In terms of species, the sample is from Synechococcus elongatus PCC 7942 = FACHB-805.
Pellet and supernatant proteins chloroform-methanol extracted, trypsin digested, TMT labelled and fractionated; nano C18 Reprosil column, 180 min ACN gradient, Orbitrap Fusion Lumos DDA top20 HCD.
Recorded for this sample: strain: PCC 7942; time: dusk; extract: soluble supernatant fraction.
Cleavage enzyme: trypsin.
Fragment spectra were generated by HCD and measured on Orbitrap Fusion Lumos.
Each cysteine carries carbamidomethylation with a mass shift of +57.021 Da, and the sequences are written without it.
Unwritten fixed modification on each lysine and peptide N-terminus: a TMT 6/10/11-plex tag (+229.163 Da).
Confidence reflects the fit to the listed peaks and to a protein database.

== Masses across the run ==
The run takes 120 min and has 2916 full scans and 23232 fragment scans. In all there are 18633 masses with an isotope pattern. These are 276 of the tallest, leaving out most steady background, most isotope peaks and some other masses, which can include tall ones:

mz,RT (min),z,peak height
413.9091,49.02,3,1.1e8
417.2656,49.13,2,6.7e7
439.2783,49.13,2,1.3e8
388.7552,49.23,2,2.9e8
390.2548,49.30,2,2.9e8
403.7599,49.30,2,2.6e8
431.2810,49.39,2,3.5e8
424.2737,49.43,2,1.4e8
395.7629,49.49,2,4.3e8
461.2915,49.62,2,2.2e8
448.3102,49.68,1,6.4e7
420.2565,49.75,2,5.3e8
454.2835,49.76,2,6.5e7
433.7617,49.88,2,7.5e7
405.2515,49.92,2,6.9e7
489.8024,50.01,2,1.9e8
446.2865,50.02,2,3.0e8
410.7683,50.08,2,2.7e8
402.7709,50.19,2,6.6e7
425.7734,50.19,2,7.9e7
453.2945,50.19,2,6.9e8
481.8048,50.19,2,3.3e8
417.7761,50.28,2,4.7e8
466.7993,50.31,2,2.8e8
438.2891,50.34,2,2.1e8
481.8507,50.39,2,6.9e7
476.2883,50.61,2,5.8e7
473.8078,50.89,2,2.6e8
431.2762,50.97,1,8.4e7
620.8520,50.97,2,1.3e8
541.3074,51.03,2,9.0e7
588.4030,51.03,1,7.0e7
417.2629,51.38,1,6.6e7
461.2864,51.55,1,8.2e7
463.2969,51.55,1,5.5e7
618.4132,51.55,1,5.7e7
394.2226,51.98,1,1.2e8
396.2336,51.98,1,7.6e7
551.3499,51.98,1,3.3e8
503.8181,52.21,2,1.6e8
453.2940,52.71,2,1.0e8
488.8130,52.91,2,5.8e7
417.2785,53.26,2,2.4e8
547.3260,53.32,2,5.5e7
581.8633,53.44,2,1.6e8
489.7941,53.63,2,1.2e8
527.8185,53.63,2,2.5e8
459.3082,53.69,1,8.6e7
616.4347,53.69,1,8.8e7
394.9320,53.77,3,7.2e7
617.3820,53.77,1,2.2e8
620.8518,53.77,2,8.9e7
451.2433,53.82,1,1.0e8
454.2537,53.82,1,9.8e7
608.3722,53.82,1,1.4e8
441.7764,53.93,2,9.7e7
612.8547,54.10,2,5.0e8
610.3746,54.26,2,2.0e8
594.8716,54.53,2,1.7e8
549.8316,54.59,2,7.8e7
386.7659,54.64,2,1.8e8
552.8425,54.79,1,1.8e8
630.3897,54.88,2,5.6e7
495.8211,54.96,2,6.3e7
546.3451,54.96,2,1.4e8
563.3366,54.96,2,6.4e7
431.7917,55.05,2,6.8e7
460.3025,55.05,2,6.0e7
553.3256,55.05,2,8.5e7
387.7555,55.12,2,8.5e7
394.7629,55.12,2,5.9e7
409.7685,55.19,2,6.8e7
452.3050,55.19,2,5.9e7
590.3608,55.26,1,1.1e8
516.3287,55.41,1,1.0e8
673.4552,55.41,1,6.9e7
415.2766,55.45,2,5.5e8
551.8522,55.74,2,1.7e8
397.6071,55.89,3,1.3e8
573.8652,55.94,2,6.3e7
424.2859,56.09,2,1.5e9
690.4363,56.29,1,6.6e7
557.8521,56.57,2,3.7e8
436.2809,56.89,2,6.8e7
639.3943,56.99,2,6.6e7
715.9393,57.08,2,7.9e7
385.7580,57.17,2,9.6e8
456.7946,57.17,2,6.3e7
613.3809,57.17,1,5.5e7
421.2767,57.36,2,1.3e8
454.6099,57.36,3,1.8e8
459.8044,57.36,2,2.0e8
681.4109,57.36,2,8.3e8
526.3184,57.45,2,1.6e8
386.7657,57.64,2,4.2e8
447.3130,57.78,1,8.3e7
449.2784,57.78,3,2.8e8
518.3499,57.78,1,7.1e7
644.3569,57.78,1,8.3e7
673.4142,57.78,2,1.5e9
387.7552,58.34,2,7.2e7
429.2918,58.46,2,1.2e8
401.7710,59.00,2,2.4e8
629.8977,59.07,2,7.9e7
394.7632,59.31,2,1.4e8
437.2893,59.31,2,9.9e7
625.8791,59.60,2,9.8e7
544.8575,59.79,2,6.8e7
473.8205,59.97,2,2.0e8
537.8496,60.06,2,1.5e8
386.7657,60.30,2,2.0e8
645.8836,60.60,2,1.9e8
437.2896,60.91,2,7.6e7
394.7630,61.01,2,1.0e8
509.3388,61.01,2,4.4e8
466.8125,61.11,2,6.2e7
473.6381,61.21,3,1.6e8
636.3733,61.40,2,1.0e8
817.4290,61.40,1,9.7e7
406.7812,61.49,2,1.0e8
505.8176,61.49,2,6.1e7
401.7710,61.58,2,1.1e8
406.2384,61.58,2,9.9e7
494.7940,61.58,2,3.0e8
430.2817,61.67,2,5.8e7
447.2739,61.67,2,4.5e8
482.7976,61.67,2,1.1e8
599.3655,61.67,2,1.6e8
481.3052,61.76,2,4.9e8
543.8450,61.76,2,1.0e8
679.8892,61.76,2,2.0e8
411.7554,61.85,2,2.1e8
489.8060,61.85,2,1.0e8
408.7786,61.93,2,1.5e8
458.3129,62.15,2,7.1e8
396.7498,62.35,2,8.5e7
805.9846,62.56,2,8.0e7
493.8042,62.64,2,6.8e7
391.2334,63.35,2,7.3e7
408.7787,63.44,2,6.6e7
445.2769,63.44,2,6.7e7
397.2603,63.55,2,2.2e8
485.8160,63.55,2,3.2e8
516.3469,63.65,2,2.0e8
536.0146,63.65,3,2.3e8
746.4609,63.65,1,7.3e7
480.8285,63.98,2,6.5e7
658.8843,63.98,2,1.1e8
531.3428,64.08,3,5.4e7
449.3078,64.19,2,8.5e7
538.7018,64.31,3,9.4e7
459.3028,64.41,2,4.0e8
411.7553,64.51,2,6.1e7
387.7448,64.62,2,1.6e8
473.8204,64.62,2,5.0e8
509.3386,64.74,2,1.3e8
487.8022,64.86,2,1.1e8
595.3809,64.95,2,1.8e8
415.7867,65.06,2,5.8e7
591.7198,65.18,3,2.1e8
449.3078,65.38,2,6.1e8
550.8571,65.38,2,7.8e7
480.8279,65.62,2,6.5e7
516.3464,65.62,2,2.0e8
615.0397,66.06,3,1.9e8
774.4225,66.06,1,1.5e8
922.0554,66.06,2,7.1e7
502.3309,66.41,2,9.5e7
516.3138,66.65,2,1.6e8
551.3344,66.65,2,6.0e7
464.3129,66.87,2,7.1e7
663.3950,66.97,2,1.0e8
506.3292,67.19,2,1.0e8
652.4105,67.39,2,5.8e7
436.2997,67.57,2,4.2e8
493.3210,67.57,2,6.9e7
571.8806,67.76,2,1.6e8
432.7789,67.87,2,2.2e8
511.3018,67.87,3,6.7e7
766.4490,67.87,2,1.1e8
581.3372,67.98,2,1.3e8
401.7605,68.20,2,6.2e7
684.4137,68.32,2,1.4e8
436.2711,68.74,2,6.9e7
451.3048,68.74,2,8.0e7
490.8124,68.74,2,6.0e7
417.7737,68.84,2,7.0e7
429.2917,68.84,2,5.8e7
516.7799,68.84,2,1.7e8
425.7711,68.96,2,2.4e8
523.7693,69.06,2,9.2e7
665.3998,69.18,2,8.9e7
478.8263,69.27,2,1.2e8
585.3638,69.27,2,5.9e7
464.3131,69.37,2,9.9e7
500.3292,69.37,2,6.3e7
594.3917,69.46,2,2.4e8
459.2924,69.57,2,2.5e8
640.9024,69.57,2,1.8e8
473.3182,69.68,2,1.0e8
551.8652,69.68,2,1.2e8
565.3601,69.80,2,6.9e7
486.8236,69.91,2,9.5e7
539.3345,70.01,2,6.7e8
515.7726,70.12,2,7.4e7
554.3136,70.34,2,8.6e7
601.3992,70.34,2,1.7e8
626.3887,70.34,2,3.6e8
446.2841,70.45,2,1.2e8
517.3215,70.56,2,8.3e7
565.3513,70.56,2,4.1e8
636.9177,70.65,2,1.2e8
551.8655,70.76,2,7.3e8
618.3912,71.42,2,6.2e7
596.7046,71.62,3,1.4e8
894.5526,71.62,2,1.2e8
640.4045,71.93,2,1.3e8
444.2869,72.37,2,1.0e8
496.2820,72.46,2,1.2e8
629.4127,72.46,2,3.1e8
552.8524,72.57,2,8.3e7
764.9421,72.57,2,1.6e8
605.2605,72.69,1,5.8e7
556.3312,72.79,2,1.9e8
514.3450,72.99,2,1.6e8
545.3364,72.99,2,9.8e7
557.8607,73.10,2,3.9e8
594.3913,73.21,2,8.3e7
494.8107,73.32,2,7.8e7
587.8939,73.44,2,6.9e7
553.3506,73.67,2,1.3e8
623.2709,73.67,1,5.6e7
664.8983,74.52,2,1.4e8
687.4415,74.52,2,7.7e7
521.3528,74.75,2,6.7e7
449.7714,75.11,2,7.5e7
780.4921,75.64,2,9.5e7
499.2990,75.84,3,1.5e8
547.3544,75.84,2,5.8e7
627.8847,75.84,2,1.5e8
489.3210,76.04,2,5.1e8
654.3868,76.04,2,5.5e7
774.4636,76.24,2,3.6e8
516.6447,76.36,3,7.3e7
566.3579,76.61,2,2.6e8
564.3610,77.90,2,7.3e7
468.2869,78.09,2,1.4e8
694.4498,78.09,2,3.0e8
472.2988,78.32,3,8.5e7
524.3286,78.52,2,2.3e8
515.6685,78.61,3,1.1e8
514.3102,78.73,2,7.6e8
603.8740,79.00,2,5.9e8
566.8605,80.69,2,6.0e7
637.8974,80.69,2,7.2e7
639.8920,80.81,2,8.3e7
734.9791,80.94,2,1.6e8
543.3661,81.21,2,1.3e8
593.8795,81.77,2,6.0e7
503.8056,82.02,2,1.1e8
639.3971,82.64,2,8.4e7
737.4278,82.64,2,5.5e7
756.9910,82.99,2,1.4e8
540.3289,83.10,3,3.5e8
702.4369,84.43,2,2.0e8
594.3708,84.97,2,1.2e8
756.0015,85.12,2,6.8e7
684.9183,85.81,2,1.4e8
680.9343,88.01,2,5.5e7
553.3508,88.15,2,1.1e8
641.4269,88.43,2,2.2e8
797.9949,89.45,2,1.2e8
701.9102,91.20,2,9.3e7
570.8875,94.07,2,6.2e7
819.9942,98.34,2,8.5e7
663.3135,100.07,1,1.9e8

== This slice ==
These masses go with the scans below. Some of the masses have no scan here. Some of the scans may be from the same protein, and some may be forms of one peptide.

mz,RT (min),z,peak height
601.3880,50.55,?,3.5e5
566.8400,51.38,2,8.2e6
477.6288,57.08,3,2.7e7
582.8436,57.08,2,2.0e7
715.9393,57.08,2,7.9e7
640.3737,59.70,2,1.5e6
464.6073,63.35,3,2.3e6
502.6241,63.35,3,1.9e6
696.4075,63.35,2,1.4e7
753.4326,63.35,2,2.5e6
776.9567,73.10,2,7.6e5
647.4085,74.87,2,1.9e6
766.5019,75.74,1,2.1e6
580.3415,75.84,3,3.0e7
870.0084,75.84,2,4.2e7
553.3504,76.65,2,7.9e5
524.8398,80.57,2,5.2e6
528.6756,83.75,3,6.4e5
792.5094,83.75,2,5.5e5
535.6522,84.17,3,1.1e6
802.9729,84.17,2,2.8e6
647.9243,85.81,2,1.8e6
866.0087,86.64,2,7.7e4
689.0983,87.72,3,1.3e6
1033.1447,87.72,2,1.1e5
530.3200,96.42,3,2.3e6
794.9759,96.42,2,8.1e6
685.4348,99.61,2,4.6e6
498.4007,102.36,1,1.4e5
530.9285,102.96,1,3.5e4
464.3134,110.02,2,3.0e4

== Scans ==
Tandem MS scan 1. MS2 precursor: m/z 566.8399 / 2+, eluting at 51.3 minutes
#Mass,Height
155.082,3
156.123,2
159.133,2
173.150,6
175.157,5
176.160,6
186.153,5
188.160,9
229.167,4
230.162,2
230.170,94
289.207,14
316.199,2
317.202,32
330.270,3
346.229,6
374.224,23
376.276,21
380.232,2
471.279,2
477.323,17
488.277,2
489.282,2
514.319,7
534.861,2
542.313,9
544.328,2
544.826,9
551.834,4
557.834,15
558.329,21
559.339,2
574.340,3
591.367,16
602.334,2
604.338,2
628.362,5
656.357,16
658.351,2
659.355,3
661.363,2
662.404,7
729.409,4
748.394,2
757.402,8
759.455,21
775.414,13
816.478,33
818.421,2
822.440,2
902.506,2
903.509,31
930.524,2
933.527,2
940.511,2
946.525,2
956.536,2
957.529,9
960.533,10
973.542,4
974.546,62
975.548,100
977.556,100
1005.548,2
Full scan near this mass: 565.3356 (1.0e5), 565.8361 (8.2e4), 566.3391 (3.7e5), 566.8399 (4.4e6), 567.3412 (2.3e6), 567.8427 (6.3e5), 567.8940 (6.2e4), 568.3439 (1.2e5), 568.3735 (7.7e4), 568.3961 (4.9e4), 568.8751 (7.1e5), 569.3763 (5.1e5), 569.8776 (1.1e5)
Peptide matches:
1. SGPANTK, probability 0.99
From: Probable porin (Synpcc7942_1464, Q31N75)
Marked peaks: 230.170 (intact tag), 289.207 (a1), 317.202 (b1), 346.229 (a2), 374.224 (b2), 376.276 (y1), 380.232 (y5++), 471.279 (b3), 477.323 (y2), 514.319 (a4), 542.313 (b4), 557.834 (p-H2O++), 558.329 (p-NH3++), 574.340 (y3-NH3), 591.367 (y3), 628.362 (a5), 656.357 (b5), 662.404 (y4), 729.409 (a6), 757.402 (b6), 759.455 (y5), 816.478 (y6)

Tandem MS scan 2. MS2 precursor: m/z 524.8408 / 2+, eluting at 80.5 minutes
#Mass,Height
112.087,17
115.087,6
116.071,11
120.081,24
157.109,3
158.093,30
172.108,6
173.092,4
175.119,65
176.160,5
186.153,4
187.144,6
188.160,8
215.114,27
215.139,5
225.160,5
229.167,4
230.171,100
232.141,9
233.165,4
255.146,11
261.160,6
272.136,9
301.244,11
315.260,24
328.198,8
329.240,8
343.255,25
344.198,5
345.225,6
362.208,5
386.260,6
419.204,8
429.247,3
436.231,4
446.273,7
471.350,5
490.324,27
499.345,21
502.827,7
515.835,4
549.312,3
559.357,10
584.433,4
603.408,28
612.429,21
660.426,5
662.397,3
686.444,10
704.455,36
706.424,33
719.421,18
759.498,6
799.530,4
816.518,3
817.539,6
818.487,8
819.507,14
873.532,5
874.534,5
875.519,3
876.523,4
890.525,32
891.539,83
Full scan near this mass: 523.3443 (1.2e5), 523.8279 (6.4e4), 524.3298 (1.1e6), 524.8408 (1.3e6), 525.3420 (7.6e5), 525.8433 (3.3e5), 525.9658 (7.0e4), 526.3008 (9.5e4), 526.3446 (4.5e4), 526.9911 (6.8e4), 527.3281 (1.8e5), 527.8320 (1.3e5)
Peptide matches:
1. IFLTIGR, probability 0.99
From: Precorrin-6A reductase (Synpcc7942_0021, Q31SB6)
Marked peaks: 112.087 (imm(R-NH3)), 120.081 (imm(F)), 157.109 (y1-H2O), 158.093 (y1-NH3), 175.119 (y1), 187.144 (LT-CO internal), 215.114 (y2-NH3), 215.139 (LT internal), 230.171 (intact tag), 232.141 (y2), 233.165 (FL-CO internal), 261.160 (FL internal), 315.260 (a1), 328.198 (y3-NH3), 343.255 (b1), 344.198 (FLT-H2O internal), 345.225 (y3), 362.208 (FLT internal), 429.247 (y4-NH3), 446.273 (y4), 490.324 (b2), 515.835 (p-H2O++), 559.357 (y5), 603.408 (b3), 686.444 (b4-H2O), 704.455 (b4), 706.424 (y6), 799.530 (b5-H2O), 817.539 (b5)
Looks chimeric with: VGLLFGGR (2+, m/z 524.33): 386.260 (b2), 436.231 (y4), 499.345 (b3), 549.312 (y5), 612.429 (b4), 662.397 (y6), 719.421 (y7), 759.498 (b5), 816.518 (b6), 873.532 (b7)

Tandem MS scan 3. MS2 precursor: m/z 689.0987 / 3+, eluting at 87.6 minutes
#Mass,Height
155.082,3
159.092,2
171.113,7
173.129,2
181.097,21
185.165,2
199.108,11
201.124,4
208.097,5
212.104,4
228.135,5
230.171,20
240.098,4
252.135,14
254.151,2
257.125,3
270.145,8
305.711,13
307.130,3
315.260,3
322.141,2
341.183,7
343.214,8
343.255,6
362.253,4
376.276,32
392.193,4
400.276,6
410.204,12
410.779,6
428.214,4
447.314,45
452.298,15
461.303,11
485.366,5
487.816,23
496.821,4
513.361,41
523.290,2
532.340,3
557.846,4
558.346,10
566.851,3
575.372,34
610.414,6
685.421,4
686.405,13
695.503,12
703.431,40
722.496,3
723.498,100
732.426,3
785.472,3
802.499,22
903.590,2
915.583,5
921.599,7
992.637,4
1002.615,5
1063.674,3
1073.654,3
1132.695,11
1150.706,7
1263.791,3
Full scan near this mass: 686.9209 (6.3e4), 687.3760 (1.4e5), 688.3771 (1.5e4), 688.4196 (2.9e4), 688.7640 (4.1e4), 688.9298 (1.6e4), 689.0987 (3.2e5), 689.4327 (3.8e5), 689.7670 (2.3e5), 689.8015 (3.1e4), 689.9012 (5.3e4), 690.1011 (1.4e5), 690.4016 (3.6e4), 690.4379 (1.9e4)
Peptide matches:
1. LGLPLPTAASLVQQAK, probability 0.99
From: PD-(D/E)XK endonuclease-like domain-containing protein (Synpcc7942_1156, Q31P33)
Marked peaks: 171.113 (GL internal), 173.129 (SL-CO internal), 181.097 (PT-H2O internal), 199.108 (PT internal), 201.124 (SL internal), 228.135 (VQ internal), 230.171 (intact tag), 252.135 (PTA-H2O internal), 257.125 (QQ internal), 270.145 (PTA internal), 315.260 (a1), 341.183 (PTAA internal), 343.255 (b1), 376.276 (y1), 400.276 (b2), 428.214 (PTAAS internal), 447.314 (y2), 485.366 (a3), 513.361 (b3), 558.346 (y3-NH3), 575.372 (y3), 610.414 (b4), 685.421 (y4-H2O), 686.405 (y4-NH3), 695.503 (a5), 703.431 (y4), 723.498 (b5), 785.472 (y5-NH3), 802.499 (y5), 903.590 (b7-H2O), 915.583 (y6), 921.599 (b7), 992.637 (b8), 1002.615 (y7), 1063.674 (b9), 1073.654 (y8), 1132.695 (b10-H2O), 1150.706 (b10), 1263.791 (b11)

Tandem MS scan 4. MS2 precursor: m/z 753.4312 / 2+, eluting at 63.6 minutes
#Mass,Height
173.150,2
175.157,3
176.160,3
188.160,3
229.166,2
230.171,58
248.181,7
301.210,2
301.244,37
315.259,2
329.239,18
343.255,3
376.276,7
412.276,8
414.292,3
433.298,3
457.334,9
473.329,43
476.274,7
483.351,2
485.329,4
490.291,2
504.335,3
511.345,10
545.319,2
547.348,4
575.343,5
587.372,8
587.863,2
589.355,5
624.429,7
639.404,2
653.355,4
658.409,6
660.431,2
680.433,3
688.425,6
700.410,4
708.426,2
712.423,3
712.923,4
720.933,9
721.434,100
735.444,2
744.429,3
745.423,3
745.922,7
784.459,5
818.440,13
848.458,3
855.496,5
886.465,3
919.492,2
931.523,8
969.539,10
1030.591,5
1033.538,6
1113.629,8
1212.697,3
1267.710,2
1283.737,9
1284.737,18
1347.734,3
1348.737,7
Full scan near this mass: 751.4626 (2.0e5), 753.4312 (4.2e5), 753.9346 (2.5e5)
Peptide matches:
1. VM(ox)VICANPK, probability 0.99
From: Large ribosomal subunit protein bL36 (rpmJ, Q31L27)
Marked peaks: 230.171 (intact tag), 301.244 (a1), 329.239 (b1), 376.276 (y1), 412.276 (b2-CH4SO), 473.329 (y2), 476.274 (b2), 511.345 (b3-CH4SO), 547.348 (a3), 575.343 (b3), 587.372 (y3), 624.429 (b4-CH4SO), 658.409 (y4), 660.431 (a4), 688.425 (b4), 721.434 (p-CH4SO++), 744.429 (p-H2O++), 784.459 (b5-CH4SO), 818.440 (y5), 848.458 (b5), 855.496 (b6-CH4SO), 919.492 (b6), 931.523 (y6), 969.539 (b7-CH4SO), 1030.591 (y7), 1033.538 (b7), 1113.629 (y8-CH4SO)

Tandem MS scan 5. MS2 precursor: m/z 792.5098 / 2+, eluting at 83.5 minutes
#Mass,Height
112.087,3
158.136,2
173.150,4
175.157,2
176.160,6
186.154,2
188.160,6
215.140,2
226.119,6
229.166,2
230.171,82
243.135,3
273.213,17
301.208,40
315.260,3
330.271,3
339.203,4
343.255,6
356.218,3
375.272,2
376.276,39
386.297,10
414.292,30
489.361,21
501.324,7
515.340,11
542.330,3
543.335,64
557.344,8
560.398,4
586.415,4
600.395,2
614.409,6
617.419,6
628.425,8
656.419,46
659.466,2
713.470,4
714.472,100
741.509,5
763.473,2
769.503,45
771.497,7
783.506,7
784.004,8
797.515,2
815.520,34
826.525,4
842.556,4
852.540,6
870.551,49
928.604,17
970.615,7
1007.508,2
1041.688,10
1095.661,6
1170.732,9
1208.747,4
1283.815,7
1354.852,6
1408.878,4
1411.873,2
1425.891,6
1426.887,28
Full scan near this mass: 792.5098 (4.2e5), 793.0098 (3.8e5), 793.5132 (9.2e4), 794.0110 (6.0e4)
Peptide matches:
1. ALELLTPQLK, probability 0.99
From: PD-(D/E)XK endonuclease-like domain-containing protein (Synpcc7942_1156, Q31P33)
Marked peaks: 215.140 (LT internal), 226.119 (PQ internal), 230.171 (intact tag), 243.135 (LE internal), 273.213 (a1), 301.208 (b1), 339.203 (PQL internal), 356.218 (LEL internal), 376.276 (y1), 386.297 (a2), 414.292 (b2), 489.361 (y2), 515.340 (a3), 543.335 (b3), 600.395 (y3-NH3), 617.419 (y3), 628.425 (a4), 656.419 (b4), 714.472 (y4), 741.509 (a5), 769.503 (b5), 783.506 (p-H2O++), 784.004 (p-NH3++), 797.515 (y5-H2O), 815.520 (y5), 842.556 (a6), 852.540 (b6-H2O), 870.551 (b6), 928.604 (y6), 1041.688 (y7), 1095.661 (b8), 1170.732 (y8), 1208.747 (b9), 1283.815 (y9)

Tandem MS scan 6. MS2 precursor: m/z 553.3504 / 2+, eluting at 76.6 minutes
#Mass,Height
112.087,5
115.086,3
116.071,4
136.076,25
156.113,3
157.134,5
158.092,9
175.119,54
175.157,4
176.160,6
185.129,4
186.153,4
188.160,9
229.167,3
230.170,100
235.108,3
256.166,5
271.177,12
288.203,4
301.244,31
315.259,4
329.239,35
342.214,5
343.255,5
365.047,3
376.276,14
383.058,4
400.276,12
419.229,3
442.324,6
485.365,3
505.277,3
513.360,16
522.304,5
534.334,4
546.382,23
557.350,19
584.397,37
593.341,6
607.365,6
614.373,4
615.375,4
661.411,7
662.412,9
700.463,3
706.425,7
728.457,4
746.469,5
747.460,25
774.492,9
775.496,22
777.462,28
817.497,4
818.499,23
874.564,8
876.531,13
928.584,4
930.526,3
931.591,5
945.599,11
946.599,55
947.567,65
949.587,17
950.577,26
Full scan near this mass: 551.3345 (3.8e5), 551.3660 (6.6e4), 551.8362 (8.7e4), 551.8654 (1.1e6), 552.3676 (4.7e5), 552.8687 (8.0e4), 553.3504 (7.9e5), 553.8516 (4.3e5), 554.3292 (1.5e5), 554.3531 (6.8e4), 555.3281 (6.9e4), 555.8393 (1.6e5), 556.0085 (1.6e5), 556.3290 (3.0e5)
Peptide matches:
1. VALAYALR, probability 0.99
From: Probable porin (Synpcc7942_1464, Q31N75)
Marked peaks: 112.087 (imm(R-NH3)), 136.076 (imm(Y)), 158.092 (y1-NH3), 175.119 (y1), 230.170 (intact tag), 256.166 (ALA internal), 271.177 (y2-NH3), 288.203 (y2), 301.244 (a1), 329.239 (b1), 342.214 (y3-NH3), 400.276 (b2), 419.229 (ALAY internal), 485.365 (a3), 505.277 (y4-NH3), 513.360 (b3), 522.304 (y4), 584.397 (b4), 593.341 (y5), 706.425 (y6), 747.460 (b5), 777.462 (y7), 818.499 (b6)

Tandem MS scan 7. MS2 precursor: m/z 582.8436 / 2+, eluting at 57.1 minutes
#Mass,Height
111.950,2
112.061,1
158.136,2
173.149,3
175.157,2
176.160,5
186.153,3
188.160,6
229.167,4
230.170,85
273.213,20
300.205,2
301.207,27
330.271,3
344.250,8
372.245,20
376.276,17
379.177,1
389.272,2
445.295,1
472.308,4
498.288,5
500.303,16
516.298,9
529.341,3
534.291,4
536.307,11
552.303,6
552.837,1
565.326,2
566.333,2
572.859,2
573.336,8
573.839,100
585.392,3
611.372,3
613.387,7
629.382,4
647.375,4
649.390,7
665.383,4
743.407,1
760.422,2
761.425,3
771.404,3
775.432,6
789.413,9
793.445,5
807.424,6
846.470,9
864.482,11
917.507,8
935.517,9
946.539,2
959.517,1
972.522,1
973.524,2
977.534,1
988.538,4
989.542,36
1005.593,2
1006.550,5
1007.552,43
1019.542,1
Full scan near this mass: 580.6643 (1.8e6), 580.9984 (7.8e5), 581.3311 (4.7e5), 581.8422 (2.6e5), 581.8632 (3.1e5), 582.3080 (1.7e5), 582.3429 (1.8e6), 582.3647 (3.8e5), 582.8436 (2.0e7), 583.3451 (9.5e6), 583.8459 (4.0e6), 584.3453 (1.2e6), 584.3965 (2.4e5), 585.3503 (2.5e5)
Peptide matches:
1. AAGSLCK, probability 0.99
From: Phosphoribosylaminoimidazole-succinocarboxamide synthase (purC, Q31PR2)
Marked peaks: 230.170 (intact tag), 273.213 (a1), 301.207 (b1), 344.250 (a2), 372.245 (b2), 376.276 (y1), 498.288 (b4-H2O), 516.298 (b4), 536.307 (y2), 573.839 (p-H2O++), 611.372 (b5-H2O), 629.382 (b5), 649.390 (y3), 761.425 (a6), 771.404 (b6-H2O), 775.432 (y5-H2O), 789.413 (b6), 793.445 (y5), 846.470 (y6-H2O), 864.482 (y6)

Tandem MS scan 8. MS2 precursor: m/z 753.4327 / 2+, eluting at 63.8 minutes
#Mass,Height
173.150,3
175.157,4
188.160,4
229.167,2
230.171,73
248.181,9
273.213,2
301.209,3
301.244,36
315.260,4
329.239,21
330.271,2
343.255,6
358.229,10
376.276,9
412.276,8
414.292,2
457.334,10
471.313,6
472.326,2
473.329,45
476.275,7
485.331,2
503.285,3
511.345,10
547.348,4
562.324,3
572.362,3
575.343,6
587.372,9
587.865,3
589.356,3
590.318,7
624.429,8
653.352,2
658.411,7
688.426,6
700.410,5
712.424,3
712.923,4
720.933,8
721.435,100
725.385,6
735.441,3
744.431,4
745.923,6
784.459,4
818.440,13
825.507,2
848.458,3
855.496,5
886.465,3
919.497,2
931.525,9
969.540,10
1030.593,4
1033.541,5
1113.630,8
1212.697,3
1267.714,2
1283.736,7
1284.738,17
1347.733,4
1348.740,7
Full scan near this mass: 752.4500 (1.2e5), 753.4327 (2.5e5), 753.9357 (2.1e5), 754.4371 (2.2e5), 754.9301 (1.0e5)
The same precursor as scan 4 and at about the same time. The peaks in common include that scan's b7, y1, y2, y3, y4, y5, y6 and y7.
Peptide matches:
1. VM(ox)VICANPK, probability 0.99
From: Large ribosomal subunit protein bL36 (rpmJ, Q31L27)
Marked peaks: 230.171 (intact tag), 301.244 (a1), 329.239 (b1), 376.276 (y1), 412.276 (b2-CH4SO), 473.329 (y2), 476.275 (b2), 511.345 (b3-CH4SO), 547.348 (a3), 575.343 (b3), 587.372 (y3), 624.429 (b4-CH4SO), 658.411 (y4), 688.426 (b4), 721.435 (p-CH4SO++), 744.431 (p-H2O++), 784.459 (b5-CH4SO), 818.440 (y5), 848.458 (b5), 855.496 (b6-CH4SO), 919.497 (b6), 931.525 (y6), 969.540 (b7-CH4SO), 1030.593 (y7), 1033.541 (b7), 1113.630 (y8-CH4SO)

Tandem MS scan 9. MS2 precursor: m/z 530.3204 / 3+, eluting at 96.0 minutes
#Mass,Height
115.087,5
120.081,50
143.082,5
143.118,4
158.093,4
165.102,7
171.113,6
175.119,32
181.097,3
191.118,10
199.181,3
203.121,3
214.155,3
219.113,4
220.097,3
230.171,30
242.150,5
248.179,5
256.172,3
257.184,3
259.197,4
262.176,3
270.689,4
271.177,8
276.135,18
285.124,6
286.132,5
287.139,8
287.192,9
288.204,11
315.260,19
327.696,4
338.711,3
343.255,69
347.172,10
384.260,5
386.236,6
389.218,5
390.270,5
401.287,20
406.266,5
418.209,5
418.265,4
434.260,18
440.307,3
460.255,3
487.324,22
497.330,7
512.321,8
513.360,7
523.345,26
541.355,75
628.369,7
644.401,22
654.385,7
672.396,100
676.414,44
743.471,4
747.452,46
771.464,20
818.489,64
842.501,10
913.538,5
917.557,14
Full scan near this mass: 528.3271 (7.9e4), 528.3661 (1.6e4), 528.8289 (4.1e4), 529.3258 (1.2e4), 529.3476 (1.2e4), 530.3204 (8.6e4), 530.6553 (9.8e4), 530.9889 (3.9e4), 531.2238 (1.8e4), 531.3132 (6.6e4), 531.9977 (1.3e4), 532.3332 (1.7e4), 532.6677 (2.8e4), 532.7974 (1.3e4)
Peptide matches:
1. IPTMVAAFQLIR, probability 0.99
From: Citrate synthase (Synpcc7942_0612, Q31QM5)
Marked peaks: 115.087 (AA-CO internal), 120.081 (imm(F)), 143.082 (AA internal), 143.118 (VA-CO internal), 158.093 (y1-NH3), 171.113 (VA internal), 175.119 (y1), 191.118 (AF-CO internal), 214.155 (QL-CO internal), 219.113 (AF internal), 230.171 (intact tag), 242.150 (QL internal), 271.177 (y2-NH3), 276.135 (FQ internal), 288.204 (y2), 315.260 (a1), 338.711 (y5++), 343.255 (b1), 347.172 (AFQ internal), 384.260 (y3-NH3), 389.218 (FQL internal), 401.287 (y3), 418.209 (AAFQ internal), 440.307 (b2), 460.255 (AFQL internal), 512.321 (y4-NH3), 513.360 (a3), 523.345 (b3-H2O), 541.355 (b3), 644.401 (a4), 654.385 (b4-H2O), 672.396 (b4), 676.414 (y5), 743.471 (a5), 747.452 (y6), 771.464 (b5), 818.489 (y7), 842.501 (b6), 913.538 (b7), 917.557 (y8)

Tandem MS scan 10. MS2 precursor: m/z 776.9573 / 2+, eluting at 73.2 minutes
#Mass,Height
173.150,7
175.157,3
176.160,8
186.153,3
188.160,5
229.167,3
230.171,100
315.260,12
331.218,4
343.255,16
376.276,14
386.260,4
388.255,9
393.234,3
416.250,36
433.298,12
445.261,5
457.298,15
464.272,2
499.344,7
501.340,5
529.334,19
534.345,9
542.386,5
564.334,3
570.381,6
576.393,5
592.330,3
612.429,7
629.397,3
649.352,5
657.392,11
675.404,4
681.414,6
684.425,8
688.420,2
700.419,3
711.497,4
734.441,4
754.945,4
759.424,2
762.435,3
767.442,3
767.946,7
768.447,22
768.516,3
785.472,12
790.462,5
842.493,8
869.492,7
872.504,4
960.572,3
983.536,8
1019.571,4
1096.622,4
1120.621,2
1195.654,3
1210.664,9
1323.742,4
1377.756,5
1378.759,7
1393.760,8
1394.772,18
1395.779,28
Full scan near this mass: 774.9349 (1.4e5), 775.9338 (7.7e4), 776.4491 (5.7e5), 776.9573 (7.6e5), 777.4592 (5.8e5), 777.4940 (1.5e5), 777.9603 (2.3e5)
Peptide matches:
1. LNLNTSFTGK, probability 0.99
From: Probable porin (Synpcc7942_1464, Q31N75)
Marked peaks: 230.171 (intact tag), 315.260 (a1), 343.255 (b1), 376.276 (y1), 433.298 (y2), 457.298 (b2), 534.345 (y3), 542.386 (a3), 570.381 (b3), 681.414 (y4), 684.425 (b4), 768.447 (y5), 785.472 (b5), 869.492 (y6), 872.504 (b6), 983.536 (y7), 1019.571 (b7), 1096.622 (y8), 1120.621 (b8), 1210.664 (y9)

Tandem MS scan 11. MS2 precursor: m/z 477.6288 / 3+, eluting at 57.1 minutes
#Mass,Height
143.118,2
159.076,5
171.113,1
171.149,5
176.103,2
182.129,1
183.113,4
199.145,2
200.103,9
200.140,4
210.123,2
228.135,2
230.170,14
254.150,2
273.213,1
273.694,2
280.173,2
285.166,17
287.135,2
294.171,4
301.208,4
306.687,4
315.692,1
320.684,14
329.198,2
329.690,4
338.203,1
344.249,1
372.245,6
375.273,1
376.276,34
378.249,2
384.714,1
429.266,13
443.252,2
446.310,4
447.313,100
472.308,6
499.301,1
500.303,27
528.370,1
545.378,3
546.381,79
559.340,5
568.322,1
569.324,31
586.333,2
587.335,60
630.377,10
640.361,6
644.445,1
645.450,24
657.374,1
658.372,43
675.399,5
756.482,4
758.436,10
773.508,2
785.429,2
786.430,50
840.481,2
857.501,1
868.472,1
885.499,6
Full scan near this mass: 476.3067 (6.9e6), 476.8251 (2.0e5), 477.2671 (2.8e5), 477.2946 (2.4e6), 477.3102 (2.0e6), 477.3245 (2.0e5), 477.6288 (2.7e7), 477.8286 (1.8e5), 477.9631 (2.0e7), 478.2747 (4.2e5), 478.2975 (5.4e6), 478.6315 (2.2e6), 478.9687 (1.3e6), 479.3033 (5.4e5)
Peptide matches:
1. AAGASAQVVAK, probability 0.99
From: Large ribosomal subunit protein uL2 (rplB, Q31L10)
Marked peaks: 143.118 (VA-CO internal), 159.076 (AS internal), 171.113 (VA internal), 171.149 (VV-CO internal), 199.145 (VV internal), 200.103 (AQ internal), 200.140 (QV-CO internal), 228.135 (QV internal), 230.170 (intact tag), 273.213 (a1), 273.694 (y3++), 287.135 (SAQ internal), 301.208 (b1), 344.249 (a2), 372.245 (b2), 376.276 (y1), 429.266 (b3), 447.313 (y2), 472.308 (a4), 500.303 (b4), 528.370 (y3-H2O), 546.381 (y3), 559.340 (a5), 569.324 (b5-H2O), 587.335 (b5), 630.377 (a6), 640.361 (b6-H2O), 645.450 (y4), 658.372 (b6), 756.482 (y5-NH3), 758.436 (a7), 773.508 (y5), 786.430 (b7), 857.501 (a8), 868.472 (b8-NH3), 885.499 (b8)

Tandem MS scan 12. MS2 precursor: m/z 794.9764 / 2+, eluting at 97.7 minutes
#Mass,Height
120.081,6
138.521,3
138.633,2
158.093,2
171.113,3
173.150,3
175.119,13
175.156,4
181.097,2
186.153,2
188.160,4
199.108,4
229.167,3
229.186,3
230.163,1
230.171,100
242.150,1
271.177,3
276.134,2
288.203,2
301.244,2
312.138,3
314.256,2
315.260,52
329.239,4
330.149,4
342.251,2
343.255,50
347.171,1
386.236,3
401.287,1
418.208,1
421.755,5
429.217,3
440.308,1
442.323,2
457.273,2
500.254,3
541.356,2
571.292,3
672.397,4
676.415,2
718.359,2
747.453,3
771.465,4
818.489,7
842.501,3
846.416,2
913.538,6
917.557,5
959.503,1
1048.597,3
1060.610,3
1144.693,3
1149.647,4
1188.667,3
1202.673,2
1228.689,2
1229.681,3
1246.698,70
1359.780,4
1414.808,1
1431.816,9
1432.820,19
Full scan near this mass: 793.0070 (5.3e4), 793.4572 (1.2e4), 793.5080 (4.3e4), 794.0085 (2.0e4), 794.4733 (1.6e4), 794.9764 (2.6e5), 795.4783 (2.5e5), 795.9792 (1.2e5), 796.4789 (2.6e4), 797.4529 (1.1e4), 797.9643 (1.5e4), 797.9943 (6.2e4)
Same neutral mass as scan 9, in a different charge state, but 2 min later. Shared peaks include that scan's b7, y1, y2, y3, y5, y6, y7 and y8.
Peptide matches:
1. IPTMVAAFQLIR, probability 0.99
From: Citrate synthase (Synpcc7942_0612, Q31QM5)
Marked peaks: 120.081 (imm(F)), 158.093 (y1-NH3), 171.113 (VA internal), 175.119 (y1), 181.097 (PT-H2O internal), 199.108 (PT internal), 230.171 (intact tag), 242.150 (QL internal), 271.177 (y2-NH3), 276.134 (FQ internal), 288.203 (y2), 312.138 (PTM-H2O internal), 315.260 (a1), 330.149 (PTM internal), 343.255 (b1), 347.171 (AFQ internal), 401.287 (y3), 418.208 (AAFQ internal), 429.217 (PTMV internal), 440.308 (b2), 500.254 (PTMVA internal), 541.356 (b3), 571.292 (PTMVAA internal), 672.397 (b4), 676.415 (y5), 747.453 (y6), 771.465 (b5), 818.489 (y7), 842.501 (b6), 913.538 (b7), 917.557 (y8), 1048.597 (y9), 1060.610 (b8), 1149.647 (y10), 1188.667 (b9), 1228.689 (y11-H2O), 1229.681 (y11-NH3), 1246.698 (y11)

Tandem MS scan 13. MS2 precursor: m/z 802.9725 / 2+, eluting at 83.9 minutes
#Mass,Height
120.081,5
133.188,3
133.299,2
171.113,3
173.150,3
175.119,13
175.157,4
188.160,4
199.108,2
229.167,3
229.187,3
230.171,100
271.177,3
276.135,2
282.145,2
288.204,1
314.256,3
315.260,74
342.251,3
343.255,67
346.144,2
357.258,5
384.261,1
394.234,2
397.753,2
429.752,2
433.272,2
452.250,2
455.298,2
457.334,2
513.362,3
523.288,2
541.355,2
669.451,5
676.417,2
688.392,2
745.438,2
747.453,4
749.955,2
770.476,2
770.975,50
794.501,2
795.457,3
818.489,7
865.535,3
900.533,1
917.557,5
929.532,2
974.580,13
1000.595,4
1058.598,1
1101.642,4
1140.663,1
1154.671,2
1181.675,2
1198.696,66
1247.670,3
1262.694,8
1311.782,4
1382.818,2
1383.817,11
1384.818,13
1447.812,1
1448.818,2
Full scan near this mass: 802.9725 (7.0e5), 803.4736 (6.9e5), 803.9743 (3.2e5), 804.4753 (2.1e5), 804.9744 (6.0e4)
Relative to scan 9, the neutral mass is about 15.99 Da heavier. The peaks in common include scan 9's b1, b3, y1, y2, y5, y6, y7 and y8. Moved by the same mass: that scan's b4 to 688.392, b7 to 929.532.
Peptide matches:
1. IPTM(ox)VAAFQLIR, probability 0.99
From: Citrate synthase (Synpcc7942_0612, Q31QM5)
Marked peaks: 120.081 (imm(F)), 175.119 (y1), 230.171 (intact tag), 271.177 (y2-NH3), 288.204 (y2), 315.260 (a1), 343.255 (b1), 346.144 (PTM(ox) internal), 384.261 (y3-NH3), 513.362 (a3), 541.355 (b3), 676.417 (y5), 688.392 (b4), 747.453 (y6), 770.975 (p-CH4SO++), 794.501 (b6-CH4SO), 818.489 (y7), 865.535 (b7-CH4SO), 900.533 (y8-NH3), 917.557 (y8), 929.532 (b7), 1000.595 (y9-CH4SO), 1058.598 (b8-H2O), 1101.642 (y10-CH4SO), 1140.663 (b9-CH4SO), 1198.696 (y11-CH4SO), 1262.694 (y11)

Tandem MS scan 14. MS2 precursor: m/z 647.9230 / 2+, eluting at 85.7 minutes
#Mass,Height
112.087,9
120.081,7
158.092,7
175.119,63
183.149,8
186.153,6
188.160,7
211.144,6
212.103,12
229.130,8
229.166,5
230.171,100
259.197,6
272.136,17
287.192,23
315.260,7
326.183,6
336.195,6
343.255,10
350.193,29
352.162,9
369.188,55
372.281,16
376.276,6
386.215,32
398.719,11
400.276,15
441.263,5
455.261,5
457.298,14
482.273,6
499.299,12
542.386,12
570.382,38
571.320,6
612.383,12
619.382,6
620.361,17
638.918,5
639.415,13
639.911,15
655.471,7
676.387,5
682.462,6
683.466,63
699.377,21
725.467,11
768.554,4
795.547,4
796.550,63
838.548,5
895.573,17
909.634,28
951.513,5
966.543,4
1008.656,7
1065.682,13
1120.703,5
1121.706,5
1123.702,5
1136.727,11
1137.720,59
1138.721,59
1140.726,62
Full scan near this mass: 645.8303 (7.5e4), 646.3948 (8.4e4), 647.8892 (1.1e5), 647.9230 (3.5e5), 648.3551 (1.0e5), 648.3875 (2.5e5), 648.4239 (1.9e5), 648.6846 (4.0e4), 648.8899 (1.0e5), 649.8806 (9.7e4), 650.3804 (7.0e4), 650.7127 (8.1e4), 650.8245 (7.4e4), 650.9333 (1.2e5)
Peptide matches:
1. GLGLLLLPNR, probability 0.99
From: Uncharacterized protein (Synpcc7942_0104, Q31S33)
Marked peaks: 112.087 (imm(R-NH3)), 158.092 (y1-NH3), 175.119 (y1), 183.149 (LP-CO internal), 211.144 (LP internal), 212.103 (PN internal), 230.171 (intact tag), 259.197 (a1), 272.136 (y2-NH3), 287.192 (b1), 369.188 (y3-NH3), 372.281 (a2), 386.215 (y3), 400.276 (b2), 457.298 (b3), 482.273 (y4-NH3), 499.299 (y4), 542.386 (a4), 570.382 (b4), 612.383 (y5), 638.918 (p-H2O++), 639.415 (p-NH3++), 639.911 (p-NH3++ M+1), 655.471 (a5), 683.466 (b5), 725.467 (y6), 768.554 (a6), 796.550 (b6), 838.548 (y7), 895.573 (y8), 909.634 (b7), 1008.656 (y9)

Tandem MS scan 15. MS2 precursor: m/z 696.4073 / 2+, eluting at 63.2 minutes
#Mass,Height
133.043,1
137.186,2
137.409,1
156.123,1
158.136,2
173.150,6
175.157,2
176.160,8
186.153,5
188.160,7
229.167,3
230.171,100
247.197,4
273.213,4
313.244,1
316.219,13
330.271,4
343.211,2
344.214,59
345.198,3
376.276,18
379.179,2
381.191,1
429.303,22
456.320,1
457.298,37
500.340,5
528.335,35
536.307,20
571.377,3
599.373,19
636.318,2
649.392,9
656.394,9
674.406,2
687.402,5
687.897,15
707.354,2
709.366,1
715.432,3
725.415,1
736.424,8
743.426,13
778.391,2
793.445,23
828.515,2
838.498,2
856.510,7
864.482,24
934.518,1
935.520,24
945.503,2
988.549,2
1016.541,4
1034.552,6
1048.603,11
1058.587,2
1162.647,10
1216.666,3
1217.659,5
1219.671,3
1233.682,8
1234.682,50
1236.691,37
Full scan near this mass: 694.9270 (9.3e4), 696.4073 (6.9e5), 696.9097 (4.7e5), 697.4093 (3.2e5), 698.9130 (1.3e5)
Against scan 7, the neutral mass is about 227.13 Da heavier. Recurring here: that scan's y1, y2, y3, y5 and y6. Moved by the same mass: scan 7's b1 to 528.335 (b3 here), b2 to 599.373 (b4 here), b4 to 743.426 (b6 here), b5 to 856.510 (b7 here), b6 to 1016.541 (b8 here).
Peptide matches:
1. NLAAGSLCK, probability 0.99
From: Phosphoribosylaminoimidazole-succinocarboxamide synthase (purC, Q31PR2)
Marked peaks: 133.043 (imm(C(cam))), 230.171 (intact tag), 316.219 (a1), 344.214 (b1), 376.276 (y1), 429.303 (a2), 457.298 (b2), 500.340 (a3), 528.335 (b3), 536.307 (y2), 571.377 (a4), 599.373 (b4), 649.392 (y3), 656.394 (b5), 687.402 (p-H2O++), 687.897 (p-NH3++), 715.432 (a6), 725.415 (b6-H2O), 736.424 (y4), 743.426 (b6), 793.445 (y5), 828.515 (a7), 838.498 (b7-H2O), 856.510 (b7), 864.482 (y6), 935.520 (y7), 988.549 (a8), 1016.541 (b8), 1048.603 (y8)

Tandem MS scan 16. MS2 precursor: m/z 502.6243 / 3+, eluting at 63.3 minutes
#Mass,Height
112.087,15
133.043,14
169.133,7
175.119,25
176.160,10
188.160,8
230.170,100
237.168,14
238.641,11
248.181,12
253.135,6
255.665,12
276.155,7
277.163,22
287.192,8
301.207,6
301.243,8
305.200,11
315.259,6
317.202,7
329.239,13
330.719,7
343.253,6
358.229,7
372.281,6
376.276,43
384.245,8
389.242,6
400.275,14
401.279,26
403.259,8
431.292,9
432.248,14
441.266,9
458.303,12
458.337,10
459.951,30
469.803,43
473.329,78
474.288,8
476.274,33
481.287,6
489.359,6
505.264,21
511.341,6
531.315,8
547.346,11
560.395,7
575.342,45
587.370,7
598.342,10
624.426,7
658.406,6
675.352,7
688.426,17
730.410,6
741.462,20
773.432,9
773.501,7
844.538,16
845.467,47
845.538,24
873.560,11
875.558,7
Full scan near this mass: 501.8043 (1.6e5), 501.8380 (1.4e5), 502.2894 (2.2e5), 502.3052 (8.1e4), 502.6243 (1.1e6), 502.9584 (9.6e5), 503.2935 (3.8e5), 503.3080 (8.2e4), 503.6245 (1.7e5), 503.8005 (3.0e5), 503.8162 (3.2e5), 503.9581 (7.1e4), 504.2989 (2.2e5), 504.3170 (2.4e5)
The same neutral mass as scan 8, in a different charge state and at about the same time. The peaks in common include that scan's b1, b2, b3, b4, y1, y2, y3 and y4.
Peptide matches:
1. VM(ox)VICANPK, probability 0.99
From: Large ribosomal subunit protein bL36 (rpmJ, Q31L27)
Marked peaks: 133.043 (imm(C(cam))), 230.170 (intact tag), 237.168 (y2++), 301.243 (a1), 329.239 (b1), 376.276 (y1), 473.329 (y2), 476.274 (b2), 481.287 (p-CH4SO+++), 511.341 (b3-CH4SO), 547.346 (a3), 575.342 (b3), 587.370 (y3), 624.426 (b4-CH4SO), 658.406 (y4), 688.426 (b4)

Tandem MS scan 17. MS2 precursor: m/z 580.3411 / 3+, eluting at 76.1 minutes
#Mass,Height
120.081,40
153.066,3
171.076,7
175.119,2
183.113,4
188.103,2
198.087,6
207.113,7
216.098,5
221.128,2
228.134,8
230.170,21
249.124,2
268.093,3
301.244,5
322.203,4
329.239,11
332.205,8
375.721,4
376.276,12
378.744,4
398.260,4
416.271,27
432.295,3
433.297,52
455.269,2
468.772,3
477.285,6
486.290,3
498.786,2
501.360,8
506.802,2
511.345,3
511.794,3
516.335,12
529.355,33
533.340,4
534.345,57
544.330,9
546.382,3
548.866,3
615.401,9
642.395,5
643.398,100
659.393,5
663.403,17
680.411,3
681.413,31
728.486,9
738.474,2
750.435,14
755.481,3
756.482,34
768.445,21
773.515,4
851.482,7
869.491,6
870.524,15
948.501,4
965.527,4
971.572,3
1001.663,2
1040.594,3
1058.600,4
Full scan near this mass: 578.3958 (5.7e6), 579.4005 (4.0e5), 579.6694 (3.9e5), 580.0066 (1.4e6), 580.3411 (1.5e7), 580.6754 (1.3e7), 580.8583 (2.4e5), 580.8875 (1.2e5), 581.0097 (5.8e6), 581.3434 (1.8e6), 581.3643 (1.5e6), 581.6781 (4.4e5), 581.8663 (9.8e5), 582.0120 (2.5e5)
Relative to scan 10, the neutral mass is about 186.10 Da heavier. Shared peaks include that scan's y1, y2, y3, y4, y5 and y6. Moved by the same mass: that scan's b1 to 529.355 (b3 here), b2 to 643.398 (b4 here), b3 to 756.482 (b5 here), b4 to 870.524 (b6 here), b5 to 971.572 (b7 here).
Peptide matches:
1. VSLNLNTSFTGK, probability 0.99
From: Probable porin (Synpcc7942_1464, Q31N75)
Marked peaks: 120.081 (imm(F)), 188.103 (NT-CO internal), 198.087 (NT-H2O internal), 216.098 (NT internal), 221.128 (FT-CO internal), 228.134 (LN internal), 230.170 (intact tag), 249.124 (FT internal), 301.244 (a1), 329.239 (b1), 332.205 (y4-H2O++), 375.721 (y5-H2O++), 376.276 (y1), 398.260 (b2-H2O), 416.271 (b2), 433.297 (y2), 501.360 (a3), 511.345 (b3-H2O), 516.335 (y3-H2O), 529.355 (b3), 534.345 (y3), 615.401 (a4), 643.398 (b4), 663.403 (y4-H2O), 681.413 (y4), 728.486 (a5), 738.474 (b5-H2O), 750.435 (y5-H2O), 756.482 (b5), 768.445 (y5), 851.482 (y6-H2O), 869.491 (y6), 870.524 (b6), 965.527 (y7-H2O), 971.572 (b7), 1040.594 (b8-H2O), 1058.600 (b8)

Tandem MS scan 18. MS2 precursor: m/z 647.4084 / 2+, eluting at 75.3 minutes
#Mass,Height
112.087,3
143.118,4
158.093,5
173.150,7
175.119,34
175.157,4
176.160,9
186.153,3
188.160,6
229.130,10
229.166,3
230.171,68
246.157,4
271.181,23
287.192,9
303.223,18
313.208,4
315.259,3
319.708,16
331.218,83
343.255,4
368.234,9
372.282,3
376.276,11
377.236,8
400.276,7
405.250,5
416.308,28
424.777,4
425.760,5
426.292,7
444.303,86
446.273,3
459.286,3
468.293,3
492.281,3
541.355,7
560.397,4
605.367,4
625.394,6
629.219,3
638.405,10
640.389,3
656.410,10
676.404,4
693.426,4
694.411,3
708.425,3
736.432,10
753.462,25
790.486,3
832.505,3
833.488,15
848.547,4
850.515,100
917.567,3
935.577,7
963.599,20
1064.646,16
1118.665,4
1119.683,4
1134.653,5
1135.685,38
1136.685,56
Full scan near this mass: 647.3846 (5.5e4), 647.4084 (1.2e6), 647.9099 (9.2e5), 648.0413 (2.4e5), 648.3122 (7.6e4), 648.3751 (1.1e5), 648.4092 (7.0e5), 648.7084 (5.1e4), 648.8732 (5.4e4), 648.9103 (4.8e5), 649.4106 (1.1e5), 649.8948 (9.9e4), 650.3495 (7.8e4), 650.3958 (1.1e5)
Peptide matches:
1. TLPPPLSLAR, probability 0.99
From: Cell wall hydrolase/autolysin (Synpcc7942_2134, Q31LA5)
Marked peaks: 112.087 (imm(R-NH3)), 158.093 (y1-NH3), 175.119 (y1), 229.130 (y2-NH3), 230.171 (intact tag), 246.157 (y2), 303.223 (a1), 331.218 (b1), 368.234 (y7-H2O++), 377.236 (y7++), 405.250 (LPPP internal), 416.308 (a2), 425.760 (y8++), 426.292 (b2-H2O), 444.303 (b2), 446.273 (y4), 492.281 (PPPLS internal), 541.355 (b3), 605.367 (PPPLSL internal), 638.405 (b4), 656.410 (y6), 736.432 (y7-NH3), 753.462 (y7), 832.505 (y8-H2O), 833.488 (y8-NH3), 848.547 (b6), 850.515 (y8), 917.567 (b7-H2O), 935.577 (b7), 963.599 (y9)

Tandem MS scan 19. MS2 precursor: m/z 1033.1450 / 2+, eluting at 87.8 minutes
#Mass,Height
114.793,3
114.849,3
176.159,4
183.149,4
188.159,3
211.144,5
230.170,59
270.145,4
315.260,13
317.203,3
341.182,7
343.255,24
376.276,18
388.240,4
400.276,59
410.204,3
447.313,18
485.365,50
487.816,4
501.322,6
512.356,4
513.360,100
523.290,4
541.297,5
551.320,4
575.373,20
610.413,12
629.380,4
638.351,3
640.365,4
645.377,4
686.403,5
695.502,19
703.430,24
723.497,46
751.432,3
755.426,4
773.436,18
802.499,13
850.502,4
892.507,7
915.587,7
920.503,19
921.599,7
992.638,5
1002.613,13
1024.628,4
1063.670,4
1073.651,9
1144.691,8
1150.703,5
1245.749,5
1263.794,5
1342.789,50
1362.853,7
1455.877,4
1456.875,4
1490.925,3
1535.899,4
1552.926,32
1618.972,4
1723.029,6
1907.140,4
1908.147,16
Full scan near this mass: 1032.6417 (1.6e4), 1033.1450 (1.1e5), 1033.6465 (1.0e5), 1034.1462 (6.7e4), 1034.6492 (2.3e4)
Same neutral mass as scan 3, at another charge and at about the same time. Recurring here: that scan's y1, y2, y3, y4, y5, y6, y7 and y8.
Peptide matches:
1. LGLPLPTAASLVQQAK, probability 0.99
From: PD-(D/E)XK endonuclease-like domain-containing protein (Synpcc7942_1156, Q31P33)
Marked peaks: 183.149 (LP-CO internal), 211.144 (LP internal), 230.170 (intact tag), 270.145 (PTA internal), 315.260 (a1), 341.182 (PTAA internal), 343.255 (b1), 376.276 (y1), 400.276 (b2), 447.313 (y2), 485.365 (a3), 513.360 (b3), 541.297 (PTAASL internal), 551.320 (PLPTAA internal), 575.373 (y3), 610.413 (b4), 686.403 (y4-NH3), 695.502 (a5), 703.430 (y4), 723.497 (b5), 802.499 (y5), 915.587 (y6), 921.599 (b7), 992.638 (b8), 1002.613 (y7), 1024.628 (p-NH3++), 1063.670 (b9), 1073.651 (y8), 1144.691 (y9), 1150.703 (b10), 1263.794 (b11), 1342.789 (y11), 1362.853 (b12), 1455.877 (y12), 1456.875 (y12 M+1), 1490.925 (b13), 1535.899 (y13-NH3), 1552.926 (y13), 1618.972 (b14), 1723.029 (y15)

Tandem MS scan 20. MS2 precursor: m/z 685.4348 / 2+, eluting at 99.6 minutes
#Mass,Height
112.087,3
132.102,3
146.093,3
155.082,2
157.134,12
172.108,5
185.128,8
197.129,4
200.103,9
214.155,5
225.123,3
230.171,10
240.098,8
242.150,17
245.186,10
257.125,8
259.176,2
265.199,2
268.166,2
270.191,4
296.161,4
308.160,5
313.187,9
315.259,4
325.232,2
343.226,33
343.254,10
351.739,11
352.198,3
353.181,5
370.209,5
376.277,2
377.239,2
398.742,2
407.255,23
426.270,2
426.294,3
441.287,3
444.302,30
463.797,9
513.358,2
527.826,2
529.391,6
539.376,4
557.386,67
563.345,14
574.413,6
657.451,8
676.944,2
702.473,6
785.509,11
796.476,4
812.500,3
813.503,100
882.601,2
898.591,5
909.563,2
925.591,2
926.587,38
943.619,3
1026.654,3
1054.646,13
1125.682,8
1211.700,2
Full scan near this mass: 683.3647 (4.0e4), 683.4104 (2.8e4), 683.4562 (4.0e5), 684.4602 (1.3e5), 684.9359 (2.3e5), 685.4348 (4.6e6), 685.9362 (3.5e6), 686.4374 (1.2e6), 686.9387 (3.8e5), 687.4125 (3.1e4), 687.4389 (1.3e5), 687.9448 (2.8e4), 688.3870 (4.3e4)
Peptide matches:
1. ITIQQLQALL, probability 0.99
From: Probable glycosyltransferase (Synpcc7942_0388, Q31R99)
Marked peaks: 132.102 (y1), 157.134 (AL-CO internal), 172.108 (QA-CO internal), 185.128 (AL internal), 200.103 (QA internal), 214.155 (IQ-CO internal), 230.171 (intact tag), 242.150 (IQ internal), 245.186 (y2), 257.125 (QQ internal), 313.187 (LQA internal), 315.259 (a1), 343.254 (b1), 370.209 (IQQ internal), 426.270 (y4-H2O), 426.294 (b2-H2O), 444.302 (b2), 529.391 (a3), 539.376 (b3-H2O), 557.386 (b3), 785.509 (a5), 796.476 (b5-NH3), 813.503 (b5), 898.591 (a6), 909.563 (b6-NH3), 926.587 (b6), 1026.654 (a7), 1054.646 (b7), 1125.682 (b8)

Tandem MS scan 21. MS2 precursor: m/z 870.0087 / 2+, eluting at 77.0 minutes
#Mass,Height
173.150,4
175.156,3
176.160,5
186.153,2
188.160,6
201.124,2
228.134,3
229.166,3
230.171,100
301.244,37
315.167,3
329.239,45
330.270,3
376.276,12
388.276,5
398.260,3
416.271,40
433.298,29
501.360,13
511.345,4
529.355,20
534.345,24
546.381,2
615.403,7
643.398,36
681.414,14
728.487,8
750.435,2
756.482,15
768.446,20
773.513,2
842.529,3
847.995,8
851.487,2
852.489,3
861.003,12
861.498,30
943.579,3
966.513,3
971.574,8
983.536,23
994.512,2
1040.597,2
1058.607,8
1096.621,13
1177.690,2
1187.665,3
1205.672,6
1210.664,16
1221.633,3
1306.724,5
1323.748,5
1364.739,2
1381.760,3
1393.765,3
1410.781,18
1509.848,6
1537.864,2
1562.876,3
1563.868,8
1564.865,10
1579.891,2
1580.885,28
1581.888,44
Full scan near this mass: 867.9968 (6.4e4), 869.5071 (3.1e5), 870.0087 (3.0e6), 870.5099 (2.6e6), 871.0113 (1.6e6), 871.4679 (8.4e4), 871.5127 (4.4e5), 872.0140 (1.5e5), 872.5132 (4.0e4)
Same neutral mass as scan 17, at another charge. Recurring here: that scan's b5, b7, b8, y1, y2, y3, y4 and y5.
Peptide matches:
1. VSLNLNTSFTGK, probability 0.99
From: Probable porin (Synpcc7942_1464, Q31N75)
Marked peaks: 201.124 (SL internal), 228.134 (LN internal), 230.171 (intact tag), 301.244 (a1), 315.167 (SLN internal), 329.239 (b1), 376.276 (y1), 388.276 (a2), 398.260 (b2-H2O), 416.271 (b2), 433.298 (y2), 501.360 (a3), 511.345 (b3-H2O), 529.355 (b3), 534.345 (y3), 615.403 (a4), 643.398 (b4), 681.414 (y4), 728.487 (a5), 750.435 (y5-H2O), 756.482 (b5), 768.446 (y5), 851.487 (y6-H2O), 861.003 (p-H2O++), 861.498 (p-NH3++), 943.579 (a7), 966.513 (y7-NH3), 971.574 (b7), 983.536 (y7), 1040.597 (b8-H2O), 1058.607 (b8), 1096.621 (y8), 1177.690 (a9), 1187.665 (b9-H2O), 1205.672 (b9), 1210.664 (y9), 1306.724 (b10), 1323.748 (y10), 1393.765 (y11-NH3), 1410.781 (y11)

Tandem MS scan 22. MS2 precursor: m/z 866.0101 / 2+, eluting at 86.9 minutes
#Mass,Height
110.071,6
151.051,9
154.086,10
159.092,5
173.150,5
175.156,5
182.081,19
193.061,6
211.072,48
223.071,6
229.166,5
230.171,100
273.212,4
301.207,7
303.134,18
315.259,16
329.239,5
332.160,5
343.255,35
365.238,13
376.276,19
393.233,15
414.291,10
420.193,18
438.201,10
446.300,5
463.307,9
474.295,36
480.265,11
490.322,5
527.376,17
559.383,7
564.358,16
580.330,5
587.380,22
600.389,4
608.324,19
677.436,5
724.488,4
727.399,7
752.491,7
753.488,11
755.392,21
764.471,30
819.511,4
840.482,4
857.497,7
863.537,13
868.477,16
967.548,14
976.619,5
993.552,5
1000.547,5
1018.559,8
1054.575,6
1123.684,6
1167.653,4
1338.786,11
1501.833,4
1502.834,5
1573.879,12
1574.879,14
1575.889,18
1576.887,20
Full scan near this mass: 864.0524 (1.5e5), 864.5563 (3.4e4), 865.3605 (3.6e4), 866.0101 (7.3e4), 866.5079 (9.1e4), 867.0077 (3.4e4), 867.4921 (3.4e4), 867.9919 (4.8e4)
Peptide matches:
1. YSQFLVSLTSK, probability 0.99
From: Uncharacterized protein (Synpcc7942_2163, Q31L76)
Marked peaks: 230.171 (intact tag), 365.238 (a1), 376.276 (y1), 393.233 (b1), 463.307 (y2), 480.265 (b2), 564.358 (y3), 580.330 (a3), 608.324 (b3), 677.436 (y4), 727.399 (a4), 755.392 (b4), 764.471 (y5), 840.482 (a5), 857.497 (p-NH3++), 863.537 (y6), 868.477 (b5), 967.548 (b6), 976.619 (y7), 1054.575 (b7), 1123.684 (y8), 1167.653 (b8), 1338.786 (y10)

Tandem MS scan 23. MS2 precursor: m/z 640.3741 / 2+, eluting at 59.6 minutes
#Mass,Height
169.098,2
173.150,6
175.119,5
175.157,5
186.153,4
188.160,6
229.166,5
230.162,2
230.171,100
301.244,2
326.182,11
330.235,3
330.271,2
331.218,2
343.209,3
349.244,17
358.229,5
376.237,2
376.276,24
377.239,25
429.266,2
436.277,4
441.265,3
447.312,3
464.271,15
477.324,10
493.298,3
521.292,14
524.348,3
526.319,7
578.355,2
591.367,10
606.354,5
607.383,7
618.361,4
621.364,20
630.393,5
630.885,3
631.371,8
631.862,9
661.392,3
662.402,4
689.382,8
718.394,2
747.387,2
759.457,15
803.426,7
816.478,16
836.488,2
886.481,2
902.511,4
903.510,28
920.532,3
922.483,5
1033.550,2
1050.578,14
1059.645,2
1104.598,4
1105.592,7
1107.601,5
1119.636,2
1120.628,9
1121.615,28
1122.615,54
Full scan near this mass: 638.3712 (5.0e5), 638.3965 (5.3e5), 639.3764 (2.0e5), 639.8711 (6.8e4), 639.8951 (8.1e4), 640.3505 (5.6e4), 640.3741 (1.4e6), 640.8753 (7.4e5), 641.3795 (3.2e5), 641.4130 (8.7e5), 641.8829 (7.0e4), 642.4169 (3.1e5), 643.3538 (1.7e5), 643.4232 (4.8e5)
Against scan 1, this peptide measures about 147.07 Da heavier. The peaks in common include scan 1's y1, y2, y3, y4, y5 and y6. Shifted by that mass: that scan's b1 to 464.271 (b2 here), b2 to 521.292 (b3 here), b4 to 689.382 (b5 here), b5 to 803.426 (b6 here).
Peptide matches:
1. FSGPANTK, probability 0.99
From: Probable porin (Synpcc7942_1464, Q31N75)
Marked peaks: 230.171 (intact tag), 349.244 (a1), 376.276 (y1), 377.239 (b1), 436.277 (a2), 464.271 (b2), 477.324 (y2), 493.298 (a3), 521.292 (b3), 591.367 (y3), 631.371 (p-H2O++), 631.862 (p-NH3++), 661.392 (a5), 662.402 (y4), 689.382 (b5), 759.457 (y5), 803.426 (b6), 816.478 (y6), 903.510 (y7)

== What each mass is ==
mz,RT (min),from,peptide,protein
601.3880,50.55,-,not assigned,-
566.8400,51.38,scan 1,SGPANTK,Probable porin (Q31N75)
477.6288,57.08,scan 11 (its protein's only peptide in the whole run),AAGASAQVVAK,rplB (rests on one peptide)
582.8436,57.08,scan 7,AAGSLCK,purC
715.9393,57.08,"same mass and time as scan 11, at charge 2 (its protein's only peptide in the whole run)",AAGASAQVVAK,rplB (rests on one peptide)
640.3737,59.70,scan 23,FSGPANTK,Probable porin (Q31N75)
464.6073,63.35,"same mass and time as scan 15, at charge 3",NLAAGSLCK,purC
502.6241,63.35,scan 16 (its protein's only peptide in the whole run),VM(ox)VICANPK,rpmJ (rests on one peptide)
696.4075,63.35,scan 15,NLAAGSLCK,purC
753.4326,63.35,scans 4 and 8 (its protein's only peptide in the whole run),VM(ox)VICANPK,rpmJ (rests on one peptide)
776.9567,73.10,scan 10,LNLNTSFTGK,Probable porin (Q31N75)
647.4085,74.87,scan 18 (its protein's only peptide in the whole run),TLPPPLSLAR,Cell wall hydrolase/autolysin (Q31LA5) (rests on one peptide)
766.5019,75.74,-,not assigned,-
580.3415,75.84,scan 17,VSLNLNTSFTGK,Probable porin (Q31N75)
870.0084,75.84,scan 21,VSLNLNTSFTGK,Probable porin (Q31N75)
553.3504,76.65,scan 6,VALAYALR,Probable porin (Q31N75)
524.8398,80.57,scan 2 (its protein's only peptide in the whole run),IFLTIGR,Precorrin-6A reductase (Q31SB6) (rests on one peptide)
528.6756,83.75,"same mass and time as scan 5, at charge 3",ALELLTPQLK,PD-(D/E)XK endonuclease-like domain-containing protein (Q31P33)
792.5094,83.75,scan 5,ALELLTPQLK,PD-(D/E)XK endonuclease-like domain-containing protein (Q31P33)
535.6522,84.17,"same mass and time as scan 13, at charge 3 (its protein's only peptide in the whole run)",IPTM(ox)VAAFQLIR,Citrate synthase (Q31QM5) (rests on one peptide)
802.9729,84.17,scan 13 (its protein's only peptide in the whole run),IPTM(ox)VAAFQLIR,Citrate synthase (Q31QM5) (rests on one peptide)
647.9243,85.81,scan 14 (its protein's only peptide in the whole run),GLGLLLLPNR,Uncharacterized protein (Q31S33) (rests on one peptide)
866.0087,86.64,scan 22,YSQFLVSLTSK,Uncharacterized protein (Q31L76)
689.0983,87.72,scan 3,LGLPLPTAASLVQQAK,PD-(D/E)XK endonuclease-like domain-containing protein (Q31P33)
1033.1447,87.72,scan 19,LGLPLPTAASLVQQAK,PD-(D/E)XK endonuclease-like domain-containing protein (Q31P33)
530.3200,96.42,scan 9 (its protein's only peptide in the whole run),IPTMVAAFQLIR,Citrate synthase (Q31QM5) (rests on one peptide)
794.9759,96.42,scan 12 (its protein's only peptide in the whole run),IPTMVAAFQLIR,Citrate synthase (Q31QM5) (rests on one peptide)
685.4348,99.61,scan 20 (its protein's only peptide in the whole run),ITIQQLQALL,Probable glycosyltransferase (Q31R99) (rests on one peptide)
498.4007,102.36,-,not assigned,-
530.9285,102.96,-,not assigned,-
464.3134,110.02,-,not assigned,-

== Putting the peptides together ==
- Scans 1, 6, 10, 17, 21 and 23: 5 peptides of Probable porin (Synpcc7942_1464, Q31N75). These scans cover residues 190-201, 284-291 and 374-381 of its 531 residues.
- Scans 3, 5 and 19: 2 peptides of PD-(D/E)XK endonuclease-like domain-containing protein (Synpcc7942_1156, Q31P33). These scans cover residues 479-494 and 646-655 of its 865 residues.
- Scans 7 and 15: 2 peptides of Phosphoribosylaminoimidazole-succinocarboxamide synthase (purC, Q31PR2). These scans cover residues 93-101 of its 241 residues.